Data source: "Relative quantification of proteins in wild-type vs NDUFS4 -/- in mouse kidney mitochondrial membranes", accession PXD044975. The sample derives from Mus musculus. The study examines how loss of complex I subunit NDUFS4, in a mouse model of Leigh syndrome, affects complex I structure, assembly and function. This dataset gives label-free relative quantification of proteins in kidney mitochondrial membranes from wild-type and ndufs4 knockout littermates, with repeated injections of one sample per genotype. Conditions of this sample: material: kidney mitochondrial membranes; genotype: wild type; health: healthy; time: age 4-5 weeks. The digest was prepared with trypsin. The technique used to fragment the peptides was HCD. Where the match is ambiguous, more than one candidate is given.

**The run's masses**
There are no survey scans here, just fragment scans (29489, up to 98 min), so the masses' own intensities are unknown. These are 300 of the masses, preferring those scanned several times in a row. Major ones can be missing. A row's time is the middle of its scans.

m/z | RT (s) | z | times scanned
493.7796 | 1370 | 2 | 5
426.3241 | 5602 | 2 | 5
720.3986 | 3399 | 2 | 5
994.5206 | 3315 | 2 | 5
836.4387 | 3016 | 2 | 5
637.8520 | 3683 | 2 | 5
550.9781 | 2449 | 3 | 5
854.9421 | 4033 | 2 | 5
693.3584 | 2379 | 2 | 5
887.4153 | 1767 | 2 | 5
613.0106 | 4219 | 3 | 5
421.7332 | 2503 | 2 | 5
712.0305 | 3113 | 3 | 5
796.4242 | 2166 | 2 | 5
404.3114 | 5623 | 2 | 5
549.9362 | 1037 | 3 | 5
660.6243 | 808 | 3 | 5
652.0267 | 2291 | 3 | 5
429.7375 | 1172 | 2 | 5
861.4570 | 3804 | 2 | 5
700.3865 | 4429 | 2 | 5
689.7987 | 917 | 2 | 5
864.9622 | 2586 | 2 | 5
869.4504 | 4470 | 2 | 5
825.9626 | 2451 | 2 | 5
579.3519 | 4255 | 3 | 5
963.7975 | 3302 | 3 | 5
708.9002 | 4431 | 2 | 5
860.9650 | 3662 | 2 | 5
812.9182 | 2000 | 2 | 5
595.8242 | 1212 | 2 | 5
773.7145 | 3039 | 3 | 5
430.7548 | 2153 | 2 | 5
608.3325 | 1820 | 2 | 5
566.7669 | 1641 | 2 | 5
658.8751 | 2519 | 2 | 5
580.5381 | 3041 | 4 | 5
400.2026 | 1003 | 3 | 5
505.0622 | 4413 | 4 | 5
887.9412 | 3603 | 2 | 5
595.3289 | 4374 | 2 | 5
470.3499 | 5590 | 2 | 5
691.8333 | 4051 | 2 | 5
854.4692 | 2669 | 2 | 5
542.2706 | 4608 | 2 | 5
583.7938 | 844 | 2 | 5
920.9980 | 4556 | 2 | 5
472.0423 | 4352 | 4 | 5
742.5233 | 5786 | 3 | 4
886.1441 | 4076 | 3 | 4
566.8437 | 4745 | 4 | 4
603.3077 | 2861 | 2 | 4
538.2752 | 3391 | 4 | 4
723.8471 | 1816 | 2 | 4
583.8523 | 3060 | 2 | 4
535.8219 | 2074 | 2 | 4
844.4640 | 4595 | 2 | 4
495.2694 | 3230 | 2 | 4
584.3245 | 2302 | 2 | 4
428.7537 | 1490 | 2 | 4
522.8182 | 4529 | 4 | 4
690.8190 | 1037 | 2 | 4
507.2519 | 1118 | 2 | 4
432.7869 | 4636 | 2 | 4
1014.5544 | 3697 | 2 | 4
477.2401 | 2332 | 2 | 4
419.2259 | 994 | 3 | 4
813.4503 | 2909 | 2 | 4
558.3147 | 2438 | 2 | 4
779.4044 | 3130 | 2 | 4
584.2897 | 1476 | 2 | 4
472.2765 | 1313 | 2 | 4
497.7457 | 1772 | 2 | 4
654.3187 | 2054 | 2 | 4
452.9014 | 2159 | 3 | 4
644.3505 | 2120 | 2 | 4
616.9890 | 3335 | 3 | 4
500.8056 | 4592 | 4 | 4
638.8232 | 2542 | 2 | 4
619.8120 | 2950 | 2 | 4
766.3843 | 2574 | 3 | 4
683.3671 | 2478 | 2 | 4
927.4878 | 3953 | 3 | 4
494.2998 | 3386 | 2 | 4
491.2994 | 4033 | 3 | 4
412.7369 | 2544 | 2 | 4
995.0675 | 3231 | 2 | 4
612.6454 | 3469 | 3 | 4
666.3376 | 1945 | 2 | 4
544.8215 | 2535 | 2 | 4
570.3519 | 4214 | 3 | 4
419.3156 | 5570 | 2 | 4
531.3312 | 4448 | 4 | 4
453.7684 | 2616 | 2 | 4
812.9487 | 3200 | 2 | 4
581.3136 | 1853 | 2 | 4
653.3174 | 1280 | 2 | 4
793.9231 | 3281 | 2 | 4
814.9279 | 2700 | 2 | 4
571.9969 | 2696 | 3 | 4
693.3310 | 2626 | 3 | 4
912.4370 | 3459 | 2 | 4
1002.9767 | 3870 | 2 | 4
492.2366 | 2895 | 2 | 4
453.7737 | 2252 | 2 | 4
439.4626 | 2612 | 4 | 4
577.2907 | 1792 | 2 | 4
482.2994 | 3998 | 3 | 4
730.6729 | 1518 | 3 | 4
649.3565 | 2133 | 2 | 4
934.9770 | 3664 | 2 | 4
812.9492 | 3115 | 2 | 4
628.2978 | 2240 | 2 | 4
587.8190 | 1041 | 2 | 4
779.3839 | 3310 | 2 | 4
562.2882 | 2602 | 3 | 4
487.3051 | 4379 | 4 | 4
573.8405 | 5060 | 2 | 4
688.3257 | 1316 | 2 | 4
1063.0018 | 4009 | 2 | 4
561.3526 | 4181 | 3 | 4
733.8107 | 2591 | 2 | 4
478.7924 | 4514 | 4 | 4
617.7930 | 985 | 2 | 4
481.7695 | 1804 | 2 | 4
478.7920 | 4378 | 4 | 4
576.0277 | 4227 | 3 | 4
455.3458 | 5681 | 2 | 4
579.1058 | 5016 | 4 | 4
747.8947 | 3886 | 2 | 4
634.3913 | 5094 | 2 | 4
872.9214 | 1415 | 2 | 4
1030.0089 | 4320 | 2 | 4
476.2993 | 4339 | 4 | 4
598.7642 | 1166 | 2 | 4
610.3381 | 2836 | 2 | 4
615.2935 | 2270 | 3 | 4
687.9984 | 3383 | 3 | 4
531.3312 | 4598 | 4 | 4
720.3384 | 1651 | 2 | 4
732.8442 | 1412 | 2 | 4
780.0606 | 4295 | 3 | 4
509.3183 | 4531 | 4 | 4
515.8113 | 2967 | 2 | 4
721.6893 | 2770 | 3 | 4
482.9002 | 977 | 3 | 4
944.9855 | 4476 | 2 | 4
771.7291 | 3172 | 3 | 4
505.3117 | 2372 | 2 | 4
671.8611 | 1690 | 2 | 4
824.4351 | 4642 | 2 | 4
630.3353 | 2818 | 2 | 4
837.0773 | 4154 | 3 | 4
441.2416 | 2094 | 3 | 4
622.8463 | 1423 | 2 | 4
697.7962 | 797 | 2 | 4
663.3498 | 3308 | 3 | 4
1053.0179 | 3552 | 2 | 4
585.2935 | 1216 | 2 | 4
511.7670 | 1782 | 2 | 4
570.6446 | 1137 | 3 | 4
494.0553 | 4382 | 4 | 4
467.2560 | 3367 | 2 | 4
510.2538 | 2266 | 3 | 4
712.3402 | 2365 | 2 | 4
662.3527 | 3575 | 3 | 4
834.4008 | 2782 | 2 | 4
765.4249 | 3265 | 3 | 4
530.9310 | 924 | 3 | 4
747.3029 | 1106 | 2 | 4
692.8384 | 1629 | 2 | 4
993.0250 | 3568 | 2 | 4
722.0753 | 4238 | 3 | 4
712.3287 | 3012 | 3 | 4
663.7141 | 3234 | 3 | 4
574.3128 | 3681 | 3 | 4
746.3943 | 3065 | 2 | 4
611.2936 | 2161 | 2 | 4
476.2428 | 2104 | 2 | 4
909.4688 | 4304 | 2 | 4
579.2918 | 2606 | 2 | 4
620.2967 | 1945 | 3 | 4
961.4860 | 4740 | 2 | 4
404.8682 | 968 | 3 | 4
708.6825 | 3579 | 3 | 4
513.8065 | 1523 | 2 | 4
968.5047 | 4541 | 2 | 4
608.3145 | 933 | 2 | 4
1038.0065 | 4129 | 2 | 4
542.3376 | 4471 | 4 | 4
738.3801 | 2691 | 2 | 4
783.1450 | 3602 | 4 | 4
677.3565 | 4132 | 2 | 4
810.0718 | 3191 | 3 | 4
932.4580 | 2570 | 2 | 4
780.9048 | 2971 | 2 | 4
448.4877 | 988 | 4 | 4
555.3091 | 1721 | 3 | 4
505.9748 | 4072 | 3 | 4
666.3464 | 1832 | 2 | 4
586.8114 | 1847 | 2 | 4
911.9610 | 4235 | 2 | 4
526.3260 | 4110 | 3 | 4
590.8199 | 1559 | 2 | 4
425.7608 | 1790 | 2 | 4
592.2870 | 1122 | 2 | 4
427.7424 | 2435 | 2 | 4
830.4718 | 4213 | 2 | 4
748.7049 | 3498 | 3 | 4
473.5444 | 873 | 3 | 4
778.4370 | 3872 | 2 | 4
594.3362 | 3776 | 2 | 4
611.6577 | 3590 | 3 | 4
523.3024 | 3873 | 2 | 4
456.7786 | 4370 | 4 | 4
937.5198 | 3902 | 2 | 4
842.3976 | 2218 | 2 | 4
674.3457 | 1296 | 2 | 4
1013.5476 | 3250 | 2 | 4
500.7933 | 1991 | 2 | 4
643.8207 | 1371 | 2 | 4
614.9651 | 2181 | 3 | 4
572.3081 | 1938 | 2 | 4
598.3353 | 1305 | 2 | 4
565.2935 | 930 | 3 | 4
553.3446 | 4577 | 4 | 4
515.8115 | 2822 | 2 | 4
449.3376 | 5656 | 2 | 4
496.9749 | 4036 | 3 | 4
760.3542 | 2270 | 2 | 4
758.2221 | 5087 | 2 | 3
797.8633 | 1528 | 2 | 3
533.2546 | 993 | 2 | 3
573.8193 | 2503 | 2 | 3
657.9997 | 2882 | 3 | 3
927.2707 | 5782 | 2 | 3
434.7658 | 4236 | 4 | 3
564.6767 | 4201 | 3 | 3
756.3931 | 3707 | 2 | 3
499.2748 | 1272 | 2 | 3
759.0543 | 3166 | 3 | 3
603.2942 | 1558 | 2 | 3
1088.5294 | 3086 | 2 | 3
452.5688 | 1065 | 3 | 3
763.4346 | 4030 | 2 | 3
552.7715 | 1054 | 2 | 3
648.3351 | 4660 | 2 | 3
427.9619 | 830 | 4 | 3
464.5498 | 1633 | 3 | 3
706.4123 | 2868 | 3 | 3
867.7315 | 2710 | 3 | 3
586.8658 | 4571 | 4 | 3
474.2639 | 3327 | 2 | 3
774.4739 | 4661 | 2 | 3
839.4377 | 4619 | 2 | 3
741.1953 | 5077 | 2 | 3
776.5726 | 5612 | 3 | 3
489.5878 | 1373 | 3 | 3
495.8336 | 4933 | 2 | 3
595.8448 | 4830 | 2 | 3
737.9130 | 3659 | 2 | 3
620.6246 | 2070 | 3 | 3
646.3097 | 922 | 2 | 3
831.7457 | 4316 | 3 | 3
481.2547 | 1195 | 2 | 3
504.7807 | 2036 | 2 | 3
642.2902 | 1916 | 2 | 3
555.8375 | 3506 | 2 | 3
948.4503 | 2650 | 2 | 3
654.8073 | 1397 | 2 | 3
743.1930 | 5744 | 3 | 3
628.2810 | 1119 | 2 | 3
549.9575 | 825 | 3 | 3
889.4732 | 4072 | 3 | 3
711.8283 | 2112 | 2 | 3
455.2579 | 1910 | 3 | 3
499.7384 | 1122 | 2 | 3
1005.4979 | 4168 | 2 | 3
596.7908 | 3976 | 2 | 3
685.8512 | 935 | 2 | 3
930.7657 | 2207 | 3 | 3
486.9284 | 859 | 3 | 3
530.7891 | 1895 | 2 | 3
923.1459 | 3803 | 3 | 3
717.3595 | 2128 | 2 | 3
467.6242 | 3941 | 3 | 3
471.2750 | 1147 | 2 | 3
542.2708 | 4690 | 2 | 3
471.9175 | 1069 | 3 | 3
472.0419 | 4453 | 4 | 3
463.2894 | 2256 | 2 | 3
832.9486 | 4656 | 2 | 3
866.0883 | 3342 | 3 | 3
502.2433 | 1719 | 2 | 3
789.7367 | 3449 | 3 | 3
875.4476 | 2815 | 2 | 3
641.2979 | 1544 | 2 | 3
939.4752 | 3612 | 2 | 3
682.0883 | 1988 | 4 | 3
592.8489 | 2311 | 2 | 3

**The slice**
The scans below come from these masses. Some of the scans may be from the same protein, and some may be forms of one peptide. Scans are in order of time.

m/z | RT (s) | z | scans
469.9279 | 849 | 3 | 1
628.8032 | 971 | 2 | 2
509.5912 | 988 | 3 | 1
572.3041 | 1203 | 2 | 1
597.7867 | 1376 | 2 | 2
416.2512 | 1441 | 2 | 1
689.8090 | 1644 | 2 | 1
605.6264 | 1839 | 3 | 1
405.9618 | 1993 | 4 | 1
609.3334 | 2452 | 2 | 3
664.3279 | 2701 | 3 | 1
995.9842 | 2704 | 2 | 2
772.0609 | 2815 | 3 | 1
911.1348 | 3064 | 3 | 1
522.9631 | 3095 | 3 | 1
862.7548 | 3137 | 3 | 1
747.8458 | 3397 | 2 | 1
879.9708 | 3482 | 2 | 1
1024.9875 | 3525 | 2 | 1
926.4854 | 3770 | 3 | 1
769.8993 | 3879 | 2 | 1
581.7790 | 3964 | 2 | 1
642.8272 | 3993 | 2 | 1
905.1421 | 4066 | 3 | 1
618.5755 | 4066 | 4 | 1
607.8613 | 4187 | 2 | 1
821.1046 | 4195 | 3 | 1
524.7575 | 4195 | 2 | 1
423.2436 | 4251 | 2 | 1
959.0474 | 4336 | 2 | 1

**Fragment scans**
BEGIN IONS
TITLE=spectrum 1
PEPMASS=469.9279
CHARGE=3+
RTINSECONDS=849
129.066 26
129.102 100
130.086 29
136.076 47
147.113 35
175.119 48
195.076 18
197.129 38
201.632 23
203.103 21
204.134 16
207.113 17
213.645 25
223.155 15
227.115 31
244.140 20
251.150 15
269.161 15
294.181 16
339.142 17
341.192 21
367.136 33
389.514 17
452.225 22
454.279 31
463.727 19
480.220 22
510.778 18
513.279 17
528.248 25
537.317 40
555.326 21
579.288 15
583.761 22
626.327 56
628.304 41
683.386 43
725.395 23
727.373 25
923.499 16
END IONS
Peaks accounted for: {"147.113": "y1", "626.327": "y6", "725.395": "y7", "244.140": "b2", "341.192": "b3", "454.279": "b4", "555.326": "b5", "683.386": "b6", "129.102": "y1-H2O", "130.086": "y1-NH3", "227.115": "b2-NH3", "537.317": "b5-H2O", "269.161": "b5-H2O++", "367.136": "GGDH internal"}
Peptide: SRPLTQVGGDHIK - very strong, 99%

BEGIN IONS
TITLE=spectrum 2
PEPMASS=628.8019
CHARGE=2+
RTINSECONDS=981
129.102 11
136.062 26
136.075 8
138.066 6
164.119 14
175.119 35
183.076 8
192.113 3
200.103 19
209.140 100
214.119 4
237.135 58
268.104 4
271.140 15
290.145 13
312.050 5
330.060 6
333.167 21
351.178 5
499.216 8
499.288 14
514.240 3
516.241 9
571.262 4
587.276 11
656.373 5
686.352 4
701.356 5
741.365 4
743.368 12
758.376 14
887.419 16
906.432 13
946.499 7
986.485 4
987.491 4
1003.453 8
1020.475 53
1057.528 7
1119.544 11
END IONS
Peaks accounted for: {"175.119": "y1", "290.145": "y2", "516.241": "y4", "587.276": "y5", "686.352": "y6", "743.368": "y7", "906.432": "y8", "1020.475": "y9", "1119.544": "y10", "237.135": "b2", "351.178": "b3", "514.240": "b4", "571.262": "b5", "741.365": "b7", "499.216": "y4-NH3", "1003.453": "y9-NH3", "333.167": "b3-H2O", "209.140": "a2", "214.119": "VN internal", "136.075": "Imm-Y"}
Peptide: HVNYGVAPEDR - very strong, 99%

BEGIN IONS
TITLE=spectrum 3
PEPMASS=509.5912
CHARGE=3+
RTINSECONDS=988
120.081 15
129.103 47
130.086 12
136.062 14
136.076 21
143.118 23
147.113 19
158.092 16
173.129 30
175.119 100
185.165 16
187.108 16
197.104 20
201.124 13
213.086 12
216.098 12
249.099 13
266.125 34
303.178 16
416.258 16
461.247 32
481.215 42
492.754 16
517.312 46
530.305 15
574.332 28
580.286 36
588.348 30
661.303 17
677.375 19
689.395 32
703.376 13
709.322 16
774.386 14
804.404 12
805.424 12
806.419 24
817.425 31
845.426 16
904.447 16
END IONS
Peaks accounted for: {"175.119": "y1", "303.178": "y2", "416.258": "y3", "517.312": "y4", "588.348": "y5", "689.395": "y6", "266.125": "b2", "481.215": "b4", "580.286": "b5", "709.322": "b6", "158.092": "y1-NH3", "249.099": "b2-NH3", "216.098": "QS internal"}
Peptide: HQSQVEETATLQR - very strong, 99%
Probable co-eluting peptide: GREFGNLAR, charge 2, m/z 510.27; its peaks: y5 530.305, b6 661.303, y6 677.375, b7 774.386, y7 806.419, b8 845.426

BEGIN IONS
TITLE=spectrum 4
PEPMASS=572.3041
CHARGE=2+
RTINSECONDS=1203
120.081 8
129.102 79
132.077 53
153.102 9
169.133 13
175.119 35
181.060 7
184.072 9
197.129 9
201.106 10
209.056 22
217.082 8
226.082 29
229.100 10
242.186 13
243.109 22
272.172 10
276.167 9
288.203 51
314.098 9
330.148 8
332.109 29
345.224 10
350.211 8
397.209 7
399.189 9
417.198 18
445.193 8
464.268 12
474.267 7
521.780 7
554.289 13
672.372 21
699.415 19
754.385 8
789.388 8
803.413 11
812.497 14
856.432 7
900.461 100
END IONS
Peaks accounted for: {"175.119": "y1", "699.415": "y6", "350.211": "y6++", "812.497": "y7", "464.268": "y8++", "217.082": "b2", "332.109": "b3", "445.193": "b4", "314.098": "b3-H2O", "417.198": "a4"}
Peptide: SEDIPLNLSR - weak, 60% / SEDLPLNISR - very weak, 15% / anything else - very weak, 25%
These differ only by I and L, which have the same mass.

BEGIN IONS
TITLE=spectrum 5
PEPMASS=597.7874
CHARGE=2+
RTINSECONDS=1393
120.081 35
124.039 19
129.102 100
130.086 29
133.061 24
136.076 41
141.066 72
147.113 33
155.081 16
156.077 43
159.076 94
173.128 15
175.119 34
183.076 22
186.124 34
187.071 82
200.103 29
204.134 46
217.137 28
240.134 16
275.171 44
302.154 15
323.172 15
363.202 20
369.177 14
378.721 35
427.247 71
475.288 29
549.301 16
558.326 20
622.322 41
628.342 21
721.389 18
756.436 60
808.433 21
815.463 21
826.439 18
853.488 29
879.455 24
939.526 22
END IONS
Peaks accounted for: {"147.113": "y1", "204.134": "y2", "275.171": "y3", "475.288": "y5", "622.322": "y6", "721.389": "y7", "879.455": "y9", "187.071": "b2", "129.102": "y1-H2O", "130.086": "y1-NH3", "186.124": "y2-H2O", "558.326": "y6-CH4SO", "815.463": "y9-CH4SO", "159.076": "a2"}
Peptide: GEEGTVM[Oxidation]SLAGK - very strong, 99%

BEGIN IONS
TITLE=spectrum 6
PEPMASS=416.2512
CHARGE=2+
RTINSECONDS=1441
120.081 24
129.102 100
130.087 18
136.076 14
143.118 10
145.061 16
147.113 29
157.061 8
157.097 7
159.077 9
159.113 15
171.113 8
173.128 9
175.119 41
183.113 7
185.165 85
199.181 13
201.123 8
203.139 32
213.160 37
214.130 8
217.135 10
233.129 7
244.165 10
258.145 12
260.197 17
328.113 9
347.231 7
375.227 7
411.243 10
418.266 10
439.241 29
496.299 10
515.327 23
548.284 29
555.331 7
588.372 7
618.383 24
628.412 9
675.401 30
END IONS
Peaks accounted for: {"147.113": "y1", "260.197": "y2", "347.231": "y3", "418.266": "y4", "588.372": "y6", "675.401": "y7", "157.097": "b2", "130.087": "y1-NH3", "201.123": "y4-NH3++", "129.102": "a2", "258.145": "SGL internal"}
Peptide: GVSGLASIK - very strong, 99%

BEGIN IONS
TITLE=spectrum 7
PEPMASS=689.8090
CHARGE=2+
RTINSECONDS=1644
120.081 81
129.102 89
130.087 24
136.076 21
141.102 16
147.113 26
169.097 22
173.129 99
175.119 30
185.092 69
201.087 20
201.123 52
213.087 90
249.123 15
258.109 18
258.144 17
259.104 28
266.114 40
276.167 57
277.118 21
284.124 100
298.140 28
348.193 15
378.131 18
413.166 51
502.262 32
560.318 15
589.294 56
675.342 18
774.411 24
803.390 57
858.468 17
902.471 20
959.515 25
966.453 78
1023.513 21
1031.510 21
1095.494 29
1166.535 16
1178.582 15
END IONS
Peaks accounted for: {"175.119": "y1", "276.167": "y2", "502.262": "y4", "589.294": "y5", "803.390": "y7", "966.453": "y8", "1095.494": "y9", "1166.535": "y10", "213.087": "b2", "284.124": "b3", "413.166": "b4", "266.114": "b3-H2O", "185.092": "a2", "141.102": "PA-CO internal", "169.097": "PA internal", "201.087": "AE internal", "298.140": "PAE internal", "136.076": "Imm-Y"}
Peptide: DPAEYDVSPETR - very strong, 99%

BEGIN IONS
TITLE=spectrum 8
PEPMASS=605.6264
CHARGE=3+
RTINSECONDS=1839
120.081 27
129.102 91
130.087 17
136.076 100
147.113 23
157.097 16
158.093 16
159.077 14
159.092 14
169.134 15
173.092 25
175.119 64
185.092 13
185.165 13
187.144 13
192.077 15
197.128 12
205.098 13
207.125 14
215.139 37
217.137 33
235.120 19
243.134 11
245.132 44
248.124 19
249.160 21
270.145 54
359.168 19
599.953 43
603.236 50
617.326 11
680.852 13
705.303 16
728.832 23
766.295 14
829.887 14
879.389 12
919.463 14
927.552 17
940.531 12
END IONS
Peaks accounted for: {"175.119": "y1", "617.326": "y5", "829.887": "y13++", "359.168": "b3", "603.236": "b5", "766.295": "b6", "879.389": "b7", "158.093": "y1-NH3", "919.463": "y7-NH3", "599.953": "prec-NH3+++", "136.076": "Imm-Y"}
Peptide: RSDEDYLYREELAR - very strong, 99%

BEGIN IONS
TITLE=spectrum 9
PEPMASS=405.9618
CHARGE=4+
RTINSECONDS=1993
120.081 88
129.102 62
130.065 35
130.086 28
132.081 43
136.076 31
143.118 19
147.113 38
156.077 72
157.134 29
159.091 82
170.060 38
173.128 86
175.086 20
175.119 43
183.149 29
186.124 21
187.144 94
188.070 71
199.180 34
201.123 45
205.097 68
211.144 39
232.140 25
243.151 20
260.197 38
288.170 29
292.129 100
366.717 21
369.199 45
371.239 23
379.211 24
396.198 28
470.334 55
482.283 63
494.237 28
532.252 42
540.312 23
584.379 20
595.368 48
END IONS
Peaks accounted for: {"175.119": "y1", "232.140": "y2", "369.199": "y3", "482.283": "y4", "595.368": "y5", "366.717": "y6++", "159.091": "Imm-W"}
Peptide: WTVNVDSSHIIHGR - strong, 90%

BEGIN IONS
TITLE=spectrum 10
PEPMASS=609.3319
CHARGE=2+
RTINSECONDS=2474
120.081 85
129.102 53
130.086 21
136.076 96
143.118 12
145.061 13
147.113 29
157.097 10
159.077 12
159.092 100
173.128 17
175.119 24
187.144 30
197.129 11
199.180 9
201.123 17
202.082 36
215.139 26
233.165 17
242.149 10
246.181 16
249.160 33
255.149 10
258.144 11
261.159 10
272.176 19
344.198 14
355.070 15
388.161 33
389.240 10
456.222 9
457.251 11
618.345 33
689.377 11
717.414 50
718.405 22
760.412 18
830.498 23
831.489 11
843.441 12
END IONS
Peaks accounted for: {"147.113": "y1", "389.240": "y3", "618.345": "y6", "717.414": "y7", "830.498": "y8", "202.082": "b2", "388.161": "b3", "129.102": "y1-H2O", "130.086": "y1-NH3", "258.144": "y2-H2O", "159.092": "Imm-W"}
Peptide: SNWIVGATLEK - very strong, 99%

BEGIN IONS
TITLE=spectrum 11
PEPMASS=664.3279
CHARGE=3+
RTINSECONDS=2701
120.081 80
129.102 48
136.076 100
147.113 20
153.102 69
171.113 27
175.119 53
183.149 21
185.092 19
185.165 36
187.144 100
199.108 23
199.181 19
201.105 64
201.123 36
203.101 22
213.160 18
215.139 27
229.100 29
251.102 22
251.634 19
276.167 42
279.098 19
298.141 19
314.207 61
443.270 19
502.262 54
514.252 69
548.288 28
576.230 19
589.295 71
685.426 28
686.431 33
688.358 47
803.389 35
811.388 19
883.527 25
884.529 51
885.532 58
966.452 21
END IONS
Against scan 7, this peptide measures about 612.36 Da heavier. The peaks in common include that scan's y1, y2, y4, y5, y7 and y8.
Peaks accounted for: {"175.119": "y1", "276.167": "y2", "502.262": "y4", "251.634": "y4++", "589.295": "y5", "688.358": "y6", "803.389": "y7", "966.452": "y8", "215.139": "b2", "187.144": "a2", "298.141": "PAE internal", "514.252": "PSTLD internal", "576.230": "PAEYD internal", "136.076": "Imm-Y"}
Peptide: TLPSTLDPAEYDVSPETR - strong, 90%

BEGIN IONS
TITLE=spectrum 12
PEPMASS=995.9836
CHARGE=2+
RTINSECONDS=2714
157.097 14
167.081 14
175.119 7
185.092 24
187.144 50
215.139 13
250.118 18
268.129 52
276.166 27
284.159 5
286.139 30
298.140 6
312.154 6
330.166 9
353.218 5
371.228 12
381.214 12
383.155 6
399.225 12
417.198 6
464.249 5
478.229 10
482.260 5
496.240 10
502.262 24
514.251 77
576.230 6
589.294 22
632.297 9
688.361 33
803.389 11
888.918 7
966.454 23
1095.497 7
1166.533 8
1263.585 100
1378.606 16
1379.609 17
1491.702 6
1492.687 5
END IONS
Same neutral mass as scan 11, at another charge and at about the same time. Recurring here: that scan's b2, y1, y2, y4, y5, y6, y7 and y8.
Peaks accounted for: {"175.119": "y1", "276.166": "y2", "502.262": "y4", "589.294": "y5", "688.361": "y6", "803.389": "y7", "966.454": "y8", "1095.497": "y9", "1166.533": "y10", "1263.585": "y11", "632.297": "y11++", "1378.606": "y12", "1491.702": "y13", "888.918": "y16++", "215.139": "b2", "399.225": "b4", "381.214": "b4-H2O", "482.260": "b5-H2O", "187.144": "a2", "371.228": "a4", "157.097": "PS-CO internal", "167.081": "PS-H2O internal", "185.092": "PS internal", "268.129": "PST-H2O internal", "284.159": "VSP internal", "286.139": "PST internal", "298.140": "PAE internal", "312.154": "TLD-H2O internal", "330.166": "TLD internal", "417.198": "STLD internal", "514.251": "PSTLD internal", "576.230": "PAEYD internal", "1379.609": "y12 isotope"}
Peptide: TLPSTLDPAEYDVSPETR - very strong, 99%

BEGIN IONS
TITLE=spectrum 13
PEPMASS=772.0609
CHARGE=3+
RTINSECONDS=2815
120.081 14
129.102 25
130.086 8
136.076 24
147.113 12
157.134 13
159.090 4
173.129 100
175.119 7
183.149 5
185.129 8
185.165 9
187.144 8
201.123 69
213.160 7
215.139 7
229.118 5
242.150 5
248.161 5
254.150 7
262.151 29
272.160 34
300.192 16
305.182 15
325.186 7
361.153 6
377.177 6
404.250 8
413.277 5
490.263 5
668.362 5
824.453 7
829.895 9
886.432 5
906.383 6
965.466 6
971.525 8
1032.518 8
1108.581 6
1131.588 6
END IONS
Peaks accounted for: {"147.113": "y1", "248.161": "y2", "305.182": "y3", "404.250": "y4", "668.362": "y6", "824.453": "y8", "971.525": "y9", "1108.581": "y10", "829.895": "y15++", "886.432": "y16++", "965.466": "y18++", "201.123": "b2", "272.160": "b3", "129.102": "y1-H2O", "130.086": "y1-NH3", "254.150": "b3-H2O", "173.129": "a2", "157.134": "AL-CO internal", "185.129": "AL internal", "187.144": "TI-CO internal", "215.139": "TI internal", "242.150": "ALG internal", "120.081": "Imm-F", "136.076": "Imm-Y"}
Peptide: TVALGTIGESNYHFGVTYVGTK - very strong, 99%

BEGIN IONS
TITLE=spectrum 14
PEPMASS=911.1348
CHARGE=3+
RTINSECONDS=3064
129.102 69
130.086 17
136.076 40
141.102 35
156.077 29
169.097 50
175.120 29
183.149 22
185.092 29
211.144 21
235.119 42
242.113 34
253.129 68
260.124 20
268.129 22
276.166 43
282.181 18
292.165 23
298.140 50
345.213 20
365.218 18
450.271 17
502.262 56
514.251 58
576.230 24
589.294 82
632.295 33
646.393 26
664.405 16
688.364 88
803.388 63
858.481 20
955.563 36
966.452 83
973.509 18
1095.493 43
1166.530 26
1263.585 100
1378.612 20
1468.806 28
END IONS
Relative to scan 11, this peptide measures about 740.42 Da heavier. The peaks in common include that scan's y1, y2, y4, y5, y6, y7 and y8. Moved by the same mass: scan 11's b2 to 955.563 (b9 here).
Peaks accounted for: {"175.120": "y1", "276.166": "y2", "502.262": "y4", "589.294": "y5", "688.364": "y6", "803.388": "y7", "966.452": "y8", "1095.493": "y9", "1166.530": "y10", "1263.585": "y11", "632.295": "y11++", "1378.612": "y12", "292.165": "b2", "955.563": "b9", "1468.806": "b14", "141.102": "PA-CO internal", "169.097": "PA internal", "183.149": "PL-CO internal", "185.092": "PS internal", "211.144": "PL internal", "282.181": "APL internal", "298.140": "PAE internal", "450.271": "PAPLA internal", "514.251": "PSTLD internal", "576.230": "PAEYD internal", "136.076": "Imm-Y"}
Peptide: YKPAPLATLPSTLDPAEYDVSPETR - very strong, 98%

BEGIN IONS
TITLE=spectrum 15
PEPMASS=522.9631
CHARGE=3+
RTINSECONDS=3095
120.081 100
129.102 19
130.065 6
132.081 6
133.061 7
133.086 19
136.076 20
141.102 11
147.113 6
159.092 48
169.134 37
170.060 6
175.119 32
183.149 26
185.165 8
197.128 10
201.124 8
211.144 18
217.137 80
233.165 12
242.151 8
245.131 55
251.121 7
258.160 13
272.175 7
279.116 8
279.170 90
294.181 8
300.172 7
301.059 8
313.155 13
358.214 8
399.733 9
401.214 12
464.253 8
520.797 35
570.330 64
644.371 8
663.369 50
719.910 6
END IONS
Peaks accounted for: {"175.119": "y1", "401.214": "y3", "399.733": "y6++", "464.253": "y7++", "520.797": "y8++", "570.330": "y9++", "663.369": "y10++", "719.910": "y11++", "242.151": "b3", "159.092": "Imm-W"}
Peptide: GALWVLEQLRPER - very strong, 99%

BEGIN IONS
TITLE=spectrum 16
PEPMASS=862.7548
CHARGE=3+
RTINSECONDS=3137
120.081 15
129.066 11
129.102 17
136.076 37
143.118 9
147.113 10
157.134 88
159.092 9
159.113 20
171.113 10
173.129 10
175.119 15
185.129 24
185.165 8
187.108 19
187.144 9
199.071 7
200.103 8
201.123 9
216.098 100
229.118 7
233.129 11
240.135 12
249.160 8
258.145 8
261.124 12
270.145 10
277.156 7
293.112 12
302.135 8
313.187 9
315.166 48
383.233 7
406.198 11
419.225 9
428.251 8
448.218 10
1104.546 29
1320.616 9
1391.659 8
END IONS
Peaks accounted for: {"147.113": "y1", "1104.546": "y9", "1320.616": "y11", "1391.659": "y12", "216.098": "b2", "315.166": "b3", "428.251": "b4", "129.102": "y1-H2O", "199.071": "b2-NH3", "313.187": "LAQ internal", "406.198": "LYE internal", "136.076": "Imm-Y"}
Peptide: TNVLYELAQYASEPSEQEHLHK - strong, 90%

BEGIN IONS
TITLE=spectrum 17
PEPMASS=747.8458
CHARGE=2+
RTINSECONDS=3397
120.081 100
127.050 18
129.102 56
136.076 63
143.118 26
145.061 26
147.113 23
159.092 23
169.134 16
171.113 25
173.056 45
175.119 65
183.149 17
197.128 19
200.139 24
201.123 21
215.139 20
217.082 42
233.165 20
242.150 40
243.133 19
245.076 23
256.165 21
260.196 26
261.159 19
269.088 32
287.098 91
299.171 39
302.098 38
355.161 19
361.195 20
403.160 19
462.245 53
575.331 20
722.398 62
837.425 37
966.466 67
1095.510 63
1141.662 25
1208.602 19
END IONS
Peaks accounted for: {"175.119": "y1", "361.195": "y2", "462.245": "y3", "575.331": "y4", "722.398": "y5", "837.425": "y6", "966.466": "y7", "1095.510": "y8", "1208.602": "y9", "173.056": "b2", "287.098": "b3", "269.088": "b3-H2O", "145.061": "a2", "197.128": "IT-H2O internal", "215.139": "IT internal", "217.082": "ED-CO internal", "233.165": "FI-CO internal", "243.133": "LE internal", "245.076": "ED internal", "261.159": "FI internal", "120.081": "Imm-F", "159.092": "Imm-W"}
Peptide: DGNLEEDFITWR - very strong, 99%

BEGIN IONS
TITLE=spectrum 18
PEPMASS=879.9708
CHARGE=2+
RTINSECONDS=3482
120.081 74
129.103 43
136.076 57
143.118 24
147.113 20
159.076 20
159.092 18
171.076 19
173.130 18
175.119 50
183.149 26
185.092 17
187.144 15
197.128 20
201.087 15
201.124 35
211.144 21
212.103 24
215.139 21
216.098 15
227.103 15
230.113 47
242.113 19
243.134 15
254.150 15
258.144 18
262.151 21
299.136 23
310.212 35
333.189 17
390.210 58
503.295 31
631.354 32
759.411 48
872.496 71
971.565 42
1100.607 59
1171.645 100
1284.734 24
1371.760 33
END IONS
Peaks accounted for: {"175.119": "y1", "262.151": "y2", "333.189": "y3", "390.210": "y4", "503.295": "y5", "631.354": "y6", "759.411": "y7", "872.496": "y8", "971.565": "y9", "1100.607": "y10", "1171.645": "y11", "1284.734": "y12", "1371.760": "y13", "159.076": "b2", "242.113": "b3-H2O", "173.130": "SL-CO internal", "201.087": "AE internal", "201.124": "SL internal", "212.103": "TQ-H2O internal", "216.098": "QS internal", "230.113": "TQ internal"}
Peptide: ASTQSLAEVLQQLGASR - very strong, 99%

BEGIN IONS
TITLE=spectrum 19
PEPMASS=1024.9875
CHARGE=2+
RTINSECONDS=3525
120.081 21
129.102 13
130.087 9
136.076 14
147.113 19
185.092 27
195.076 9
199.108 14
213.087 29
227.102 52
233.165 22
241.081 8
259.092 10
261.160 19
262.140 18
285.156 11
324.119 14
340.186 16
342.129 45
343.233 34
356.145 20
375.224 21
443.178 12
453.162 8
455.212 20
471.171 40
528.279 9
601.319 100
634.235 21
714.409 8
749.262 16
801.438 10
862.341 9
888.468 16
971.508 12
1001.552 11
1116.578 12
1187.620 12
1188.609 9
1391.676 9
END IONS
Peaks accounted for: {"147.113": "y1", "262.140": "y2", "375.224": "y3", "601.319": "y5", "714.409": "y6", "801.438": "y7", "888.468": "y8", "1001.552": "y9", "1116.578": "y10", "1187.620": "y11", "213.087": "b2", "342.129": "b3", "471.171": "b4", "634.235": "b5", "749.262": "b6", "862.341": "b7", "129.102": "y1-H2O", "130.087": "y1-NH3", "195.076": "b2-H2O", "324.119": "b3-H2O", "453.162": "b4-H2O", "185.092": "a2", "443.178": "a4", "199.108": "PE-CO internal", "227.102": "PE internal", "241.081": "EE-H2O internal", "259.092": "EE internal", "340.186": "LPE internal", "356.145": "PEE internal", "455.212": "PEID internal", "136.076": "Imm-Y"}
Peptide: DPEEYDLADLSSLPEIDK - strong, 90%

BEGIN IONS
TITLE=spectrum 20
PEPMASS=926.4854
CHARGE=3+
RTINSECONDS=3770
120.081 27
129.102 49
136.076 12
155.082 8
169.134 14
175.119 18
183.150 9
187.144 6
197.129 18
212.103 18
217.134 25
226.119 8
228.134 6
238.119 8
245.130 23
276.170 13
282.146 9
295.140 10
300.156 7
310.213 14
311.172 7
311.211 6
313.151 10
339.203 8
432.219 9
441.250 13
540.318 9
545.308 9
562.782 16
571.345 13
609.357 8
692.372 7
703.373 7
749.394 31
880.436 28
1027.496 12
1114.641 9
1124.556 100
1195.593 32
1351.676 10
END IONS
Peaks accounted for: {"175.119": "y1", "432.219": "y3", "545.308": "y4", "692.372": "y5", "749.394": "y6", "880.436": "y7", "1027.496": "y8", "1124.556": "y9", "562.782": "y9++", "1195.593": "y10", "1351.676": "y12", "276.170": "b2", "1114.641": "b10", "155.082": "GP internal", "169.134": "PV-CO internal", "197.129": "PV internal", "212.103": "GPG internal", "228.134": "GVA internal", "245.130": "IM internal", "282.146": "PTT-H2O internal", "300.156": "PTT internal", "310.213": "PVI internal", "311.172": "VGPG internal", "313.151": "GPGT internal", "441.250": "PVIM internal", "540.318": "PVIMV internal", "609.357": "PTTPVI internal", "120.081": "Imm-F"}
Peptide: FKPTTPVIMVGPGTGVAPFMGFIQER - strong, 90%

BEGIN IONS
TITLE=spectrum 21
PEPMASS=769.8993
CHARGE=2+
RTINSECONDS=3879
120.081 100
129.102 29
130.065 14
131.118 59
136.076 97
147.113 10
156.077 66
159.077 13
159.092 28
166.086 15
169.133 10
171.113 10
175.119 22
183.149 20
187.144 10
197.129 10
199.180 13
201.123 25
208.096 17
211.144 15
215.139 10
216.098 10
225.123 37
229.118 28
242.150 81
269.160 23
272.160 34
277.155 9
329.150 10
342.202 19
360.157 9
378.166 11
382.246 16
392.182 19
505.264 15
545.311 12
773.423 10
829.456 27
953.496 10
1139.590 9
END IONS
Peaks accounted for: {"156.077": "y1", "269.160": "y2", "382.246": "y3", "545.311": "y4", "773.423": "y6", "242.150": "b2", "225.123": "b2-NH3", "201.123": "DL-CO internal", "229.118": "DL internal", "277.155": "LY internal", "378.166": "DYV internal", "392.182": "DLY internal", "505.264": "DLYL internal", "120.081": "Imm-F", "136.076": "Imm-Y"}
Peptide: LQFDYVDLYLIH - very strong, 99%

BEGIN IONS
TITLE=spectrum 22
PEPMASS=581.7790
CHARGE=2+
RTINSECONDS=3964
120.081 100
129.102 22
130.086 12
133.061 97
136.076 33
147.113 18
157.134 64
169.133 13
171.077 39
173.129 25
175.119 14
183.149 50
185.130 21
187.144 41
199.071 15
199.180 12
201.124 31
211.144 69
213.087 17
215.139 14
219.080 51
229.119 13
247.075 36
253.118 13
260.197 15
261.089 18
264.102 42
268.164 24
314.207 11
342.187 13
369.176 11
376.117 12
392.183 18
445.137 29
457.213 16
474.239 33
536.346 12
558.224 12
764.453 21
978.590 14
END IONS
Peaks accounted for: {"133.061": "y1", "264.102": "y2", "474.239": "y4", "247.075": "b2", "376.117": "b3", "457.213": "y4-NH3", "445.137": "b4-H2O", "558.224": "b5-H2O", "219.080": "a2", "314.207": "SLL internal", "342.187": "PLM internal"}
Peptide: DMESLLPLMN - very strong, 99%

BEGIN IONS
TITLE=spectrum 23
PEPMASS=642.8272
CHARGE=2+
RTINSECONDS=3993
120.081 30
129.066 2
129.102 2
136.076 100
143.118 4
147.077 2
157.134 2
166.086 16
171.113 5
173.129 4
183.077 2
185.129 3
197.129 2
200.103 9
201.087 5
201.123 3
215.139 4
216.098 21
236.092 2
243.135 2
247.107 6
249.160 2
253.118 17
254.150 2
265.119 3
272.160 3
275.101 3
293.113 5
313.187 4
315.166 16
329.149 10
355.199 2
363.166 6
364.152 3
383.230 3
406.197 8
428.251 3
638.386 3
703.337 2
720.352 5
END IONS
Relative to scan 16, this peptide measures about 1301.60 Da lighter. The peaks in common include scan 16's b2, b3 and b4.
Peaks accounted for: {"253.118": "y2", "216.098": "b2", "315.166": "b3", "428.251": "b4", "720.352": "b6", "363.166": "y3-H2O", "364.152": "y3-NH3", "703.337": "b6-NH3", "157.134": "LA-CO internal", "185.129": "LA internal", "200.103": "AQ internal", "215.139": "EL-CO internal", "243.135": "EL internal", "265.119": "YE-CO internal", "275.101": "YE-H2O internal", "293.113": "YE internal", "313.187": "LAQ internal", "406.197": "LYE internal", "136.076": "Imm-Y"}
Peptide: TNVLYELAQYA - very strong, 99%

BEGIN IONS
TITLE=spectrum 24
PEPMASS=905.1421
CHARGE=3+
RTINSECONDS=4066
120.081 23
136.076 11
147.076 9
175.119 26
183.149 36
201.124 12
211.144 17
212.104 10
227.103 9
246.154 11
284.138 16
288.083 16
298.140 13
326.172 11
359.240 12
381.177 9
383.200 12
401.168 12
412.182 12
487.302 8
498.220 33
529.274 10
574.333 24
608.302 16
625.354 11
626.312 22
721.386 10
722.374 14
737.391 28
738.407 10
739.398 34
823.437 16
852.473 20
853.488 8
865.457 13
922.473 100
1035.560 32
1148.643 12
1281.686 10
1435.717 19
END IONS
Peaks accounted for: {"175.119": "y1", "246.154": "y2", "359.240": "y3", "487.302": "y4", "574.333": "y5", "737.391": "y6", "865.457": "y7", "922.473": "y8", "1035.560": "y9", "1148.643": "y10", "1435.717": "y13", "823.437": "y15++", "212.104": "b2", "412.182": "b4", "626.312": "b6", "739.398": "b7", "852.473": "b8", "608.302": "b6-H2O", "721.386": "b7-H2O", "722.374": "b7-NH3", "183.149": "PL-CO internal", "201.124": "LS internal", "211.144": "PL internal", "227.103": "EP internal", "288.083": "N[Deamidated]GD internal", "298.140": "PAE internal", "326.172": "PLN[Deamidated] internal", "401.168": "LN[Deamidated]GD internal", "498.220": "PLN[Deamidated]GD internal", "625.354": "PAETLL internal", "136.076": "Imm-Y"}
Peptide: NPAETLLLSEPLN[Deamidated]GDLLGQYSQLAR - strong, 95%

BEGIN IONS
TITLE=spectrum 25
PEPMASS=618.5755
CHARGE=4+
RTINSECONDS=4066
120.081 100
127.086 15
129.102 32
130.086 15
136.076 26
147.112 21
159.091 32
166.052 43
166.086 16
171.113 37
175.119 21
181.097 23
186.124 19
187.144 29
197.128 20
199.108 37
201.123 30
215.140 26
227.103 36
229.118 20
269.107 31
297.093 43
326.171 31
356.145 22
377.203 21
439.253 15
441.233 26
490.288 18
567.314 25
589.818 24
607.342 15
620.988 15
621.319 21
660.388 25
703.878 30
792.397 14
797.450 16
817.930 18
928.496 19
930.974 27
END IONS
Peaks accounted for: {"147.112": "y1", "377.203": "y3", "490.288": "y4", "660.388": "y6", "797.450": "y7", "928.496": "y8", "589.818": "y10++", "703.878": "y12++", "817.930": "y14++", "930.974": "y16++", "620.988": "y16+++", "171.113": "b2", "129.102": "y1-H2O", "130.086": "y1-NH3", "356.145": "EPE internal", "441.233": "PTLE internal", "621.319": "y16+++ isotope"}
Peptide: LGPTLEPEEVVEHLMHGILTEK - very strong, 99%

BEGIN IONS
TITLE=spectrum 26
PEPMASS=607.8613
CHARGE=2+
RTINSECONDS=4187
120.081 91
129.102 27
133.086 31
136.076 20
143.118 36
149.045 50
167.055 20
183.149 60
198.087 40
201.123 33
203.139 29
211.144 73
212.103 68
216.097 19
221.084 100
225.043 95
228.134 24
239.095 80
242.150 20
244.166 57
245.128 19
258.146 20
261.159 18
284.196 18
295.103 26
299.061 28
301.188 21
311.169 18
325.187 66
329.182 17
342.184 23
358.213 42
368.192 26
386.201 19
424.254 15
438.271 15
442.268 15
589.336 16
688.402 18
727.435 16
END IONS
Peaks accounted for: {"203.139": "y2", "216.097": "b3", "329.182": "b4", "442.268": "b5", "589.336": "b6", "688.402": "b7", "198.087": "b3-H2O", "311.169": "b4-H2O", "424.254": "b5-H2O", "301.188": "a4", "120.081": "Imm-F"}
Peptide: ASGLLFVPNILA - very strong, 99%

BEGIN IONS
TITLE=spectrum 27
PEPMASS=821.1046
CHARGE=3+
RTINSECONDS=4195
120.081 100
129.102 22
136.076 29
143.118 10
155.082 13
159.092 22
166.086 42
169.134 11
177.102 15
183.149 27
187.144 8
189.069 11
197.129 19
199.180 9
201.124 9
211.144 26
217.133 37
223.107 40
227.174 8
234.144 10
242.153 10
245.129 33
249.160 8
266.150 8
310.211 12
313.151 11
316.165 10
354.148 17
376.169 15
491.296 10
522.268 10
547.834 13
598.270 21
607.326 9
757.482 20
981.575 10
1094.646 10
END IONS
Peaks accounted for: {"166.086": "y1", "223.107": "y2", "354.148": "y3", "598.270": "y5", "211.144": "b2", "981.575": "b9", "491.296": "b9++", "547.834": "b10++", "183.149": "a2", "155.082": "GP internal", "169.134": "PV-CO internal", "189.069": "MG internal", "197.129": "PV internal", "217.133": "PF-CO internal", "245.129": "PF internal", "310.211": "PVI internal", "313.151": "GPGT internal", "316.165": "APF internal", "376.169": "PFM internal", "120.081": "Imm-F"}
Peptide: LPFKPTTPVIMVGPGTGVAPFMGF - strong, 90%

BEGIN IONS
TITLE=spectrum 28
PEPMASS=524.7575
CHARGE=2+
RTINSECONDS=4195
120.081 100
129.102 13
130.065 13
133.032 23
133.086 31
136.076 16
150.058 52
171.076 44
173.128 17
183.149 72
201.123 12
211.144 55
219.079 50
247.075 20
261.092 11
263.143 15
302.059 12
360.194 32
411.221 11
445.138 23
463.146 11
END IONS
Compared with scan 22, the neutral mass is about 114.04 Da lighter. The peaks in common include that scan's b2. Shifted by that mass: scan 22's y2 to 150.058 (y1 here), y4 to 360.194 (y3 here).
Peaks accounted for: {"150.058": "y1", "263.143": "y2", "360.194": "y3", "247.075": "b2", "463.146": "b4", "445.138": "b4-H2O", "219.079": "a2"}
Peptide: DMESLLPLM - very strong, 99%

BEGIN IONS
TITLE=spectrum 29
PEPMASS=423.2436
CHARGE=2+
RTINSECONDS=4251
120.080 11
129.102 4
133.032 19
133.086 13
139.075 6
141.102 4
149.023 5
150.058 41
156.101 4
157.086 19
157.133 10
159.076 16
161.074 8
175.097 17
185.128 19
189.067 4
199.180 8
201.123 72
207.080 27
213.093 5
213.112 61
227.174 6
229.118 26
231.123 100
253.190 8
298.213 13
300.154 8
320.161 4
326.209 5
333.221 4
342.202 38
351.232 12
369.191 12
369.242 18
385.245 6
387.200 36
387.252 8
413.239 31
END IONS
Peaks accounted for: {"150.058": "y1", "207.080": "y2", "320.161": "y3", "229.118": "b2", "300.154": "b3", "413.239": "b4", "189.067": "y2-H2O", "201.123": "a2", "385.245": "a4", "298.213": "LAI internal"}
Peptide: DLAILLGM - very strong, 99%

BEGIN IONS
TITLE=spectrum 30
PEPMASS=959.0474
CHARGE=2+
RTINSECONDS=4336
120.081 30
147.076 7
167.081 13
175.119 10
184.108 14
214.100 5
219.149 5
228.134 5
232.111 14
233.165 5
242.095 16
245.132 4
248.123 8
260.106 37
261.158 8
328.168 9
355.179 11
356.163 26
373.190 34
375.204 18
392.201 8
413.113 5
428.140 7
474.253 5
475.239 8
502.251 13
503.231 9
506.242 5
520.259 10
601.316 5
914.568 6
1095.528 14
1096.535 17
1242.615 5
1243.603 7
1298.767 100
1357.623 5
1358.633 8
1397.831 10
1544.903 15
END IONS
Peaks accounted for: {"175.119": "y1", "914.568": "y8", "1298.767": "y12", "1397.831": "y13", "1544.903": "y14", "260.106": "b2", "373.190": "b3", "520.259": "b4", "242.095": "b2-H2O", "355.179": "b3-H2O", "356.163": "b3-NH3", "502.251": "b4-H2O", "503.231": "b4-NH3", "601.316": "b5-H2O", "232.111": "a2", "233.165": "IF-CO internal", "245.132": "MI internal", "261.158": "IF internal", "392.201": "MIF internal", "120.081": "Imm-F"}
Peptide: QMIFVPSSIALLTVLER - strong, 90%

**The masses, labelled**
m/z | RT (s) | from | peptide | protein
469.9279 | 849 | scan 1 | SRPLTQVGGDHIK | Flnb
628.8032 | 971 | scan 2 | HVNYGVAPEDR | Fmo1
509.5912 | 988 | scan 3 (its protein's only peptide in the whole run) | HQSQVEETATLQR | Cgnl1 (rests on one peptide)
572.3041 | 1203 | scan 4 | SEDIPLNLSR (uncertain) | Trap1 (or a close relative), if the peptide is right
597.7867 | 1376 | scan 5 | GEEGTVM[Oxidation]SLAGK | Tomm40
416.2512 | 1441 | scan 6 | GVSGLASIK | Fmo1
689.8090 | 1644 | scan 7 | DPAEYDVSPETR | Ndufb4
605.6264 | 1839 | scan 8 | RSDEDYLYREELAR | Por
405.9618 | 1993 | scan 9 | WTVNVDSSHIIHGR | Cubn
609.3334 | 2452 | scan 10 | SNWIVGATLEK | Tomm40
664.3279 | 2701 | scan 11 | TLPSTLDPAEYDVSPETR | Ndufb4
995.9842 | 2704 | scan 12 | TLPSTLDPAEYDVSPETR | Ndufb4
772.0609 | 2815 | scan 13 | TVALGTIGESNYHFGVTYVGTK | Tomm40
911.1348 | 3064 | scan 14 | YKPAPLATLPSTLDPAEYDVSPETR | Ndufb4
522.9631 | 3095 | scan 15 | GALWVLEQLRPER | Endog
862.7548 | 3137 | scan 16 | TNVLYELAQYASEPSEQEHLHK | Por
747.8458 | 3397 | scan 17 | DGNLEEDFITWR | Por
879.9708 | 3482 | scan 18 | ASTQSLAEVLQQLGASR | Retsat
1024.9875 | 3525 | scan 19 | DPEEYDLADLSSLPEIDK | Por
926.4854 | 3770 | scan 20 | FKPTTPVIMVGPGTGVAPFMGFIQER | Por
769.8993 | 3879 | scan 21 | LQFDYVDLYLIH | Akr1c21
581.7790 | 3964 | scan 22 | DMESLLPLMN | Ccdc47
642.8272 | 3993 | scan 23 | TNVLYELAQYA | Por
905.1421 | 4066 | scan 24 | NPAETLLLSEPLN[Deamidated]GDLLGQYSQLAR | Nit1
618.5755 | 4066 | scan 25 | LGPTLEPEEVVEHLMHGILTEK | Hsd17b11
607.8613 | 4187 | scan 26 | ASGLLFVPNILA | Endog
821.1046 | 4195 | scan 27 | LPFKPTTPVIMVGPGTGVAPFMGF | Por
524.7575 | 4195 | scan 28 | DMESLLPLM | Ccdc47
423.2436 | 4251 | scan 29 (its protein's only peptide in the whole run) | DLAILLGM | Prdx6 (rests on one peptide)
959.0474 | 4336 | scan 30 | QMIFVPSSIALLTVLER | Hsd17b11

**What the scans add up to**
- Scans 2 and 6: 2 peptides of Flavin-containing monooxygenase 1 (Fmo1, P50285). These scans cover residues 11-19 and 266-276 of its 532 residues.
- Scans 5, 10 and 13: 3 peptides of Mitochondrial import receptor subunit TOM40 homolog (Tomm40, Q9QYA2). These scans cover residues 118-139, 242-253 and 320-330 of its 361 residues.
- Scans 7, 11, 12 and 14: 3 peptides of NADH dehydrogenase [ubiquinone] 1 beta subcomplex subunit 4 (Ndufb4, Q9CQC7). These scans cover residues 6-30 of its 129 residues.
- Scans 8, 16, 17, 19, 20, 23 and 27: 7 peptides of NADPH--cytochrome P450 reductase (Por, P37040). These scans cover residues 113-130, 209-220, 383-404, 520-547 and 568-581 of its 678 residues.
- Scans 15 and 26: 2 peptides of Endonuclease G, mitochondrial (Endog, O08600). These scans cover residues 88-100 and 270-281 of its 294 residues.
- Scans 22 and 28: 2 peptides of PAT complex subunit CCDC47 (Ccdc47, Q9D024). These scans cover residues 375-384 of its 483 residues.
- Scans 25 and 30: 2 peptides of Estradiol 17-beta-dehydrogenase 11 (Hsd17b11, Q9EQ06). These scans cover residues 233-271 of its 298 residues.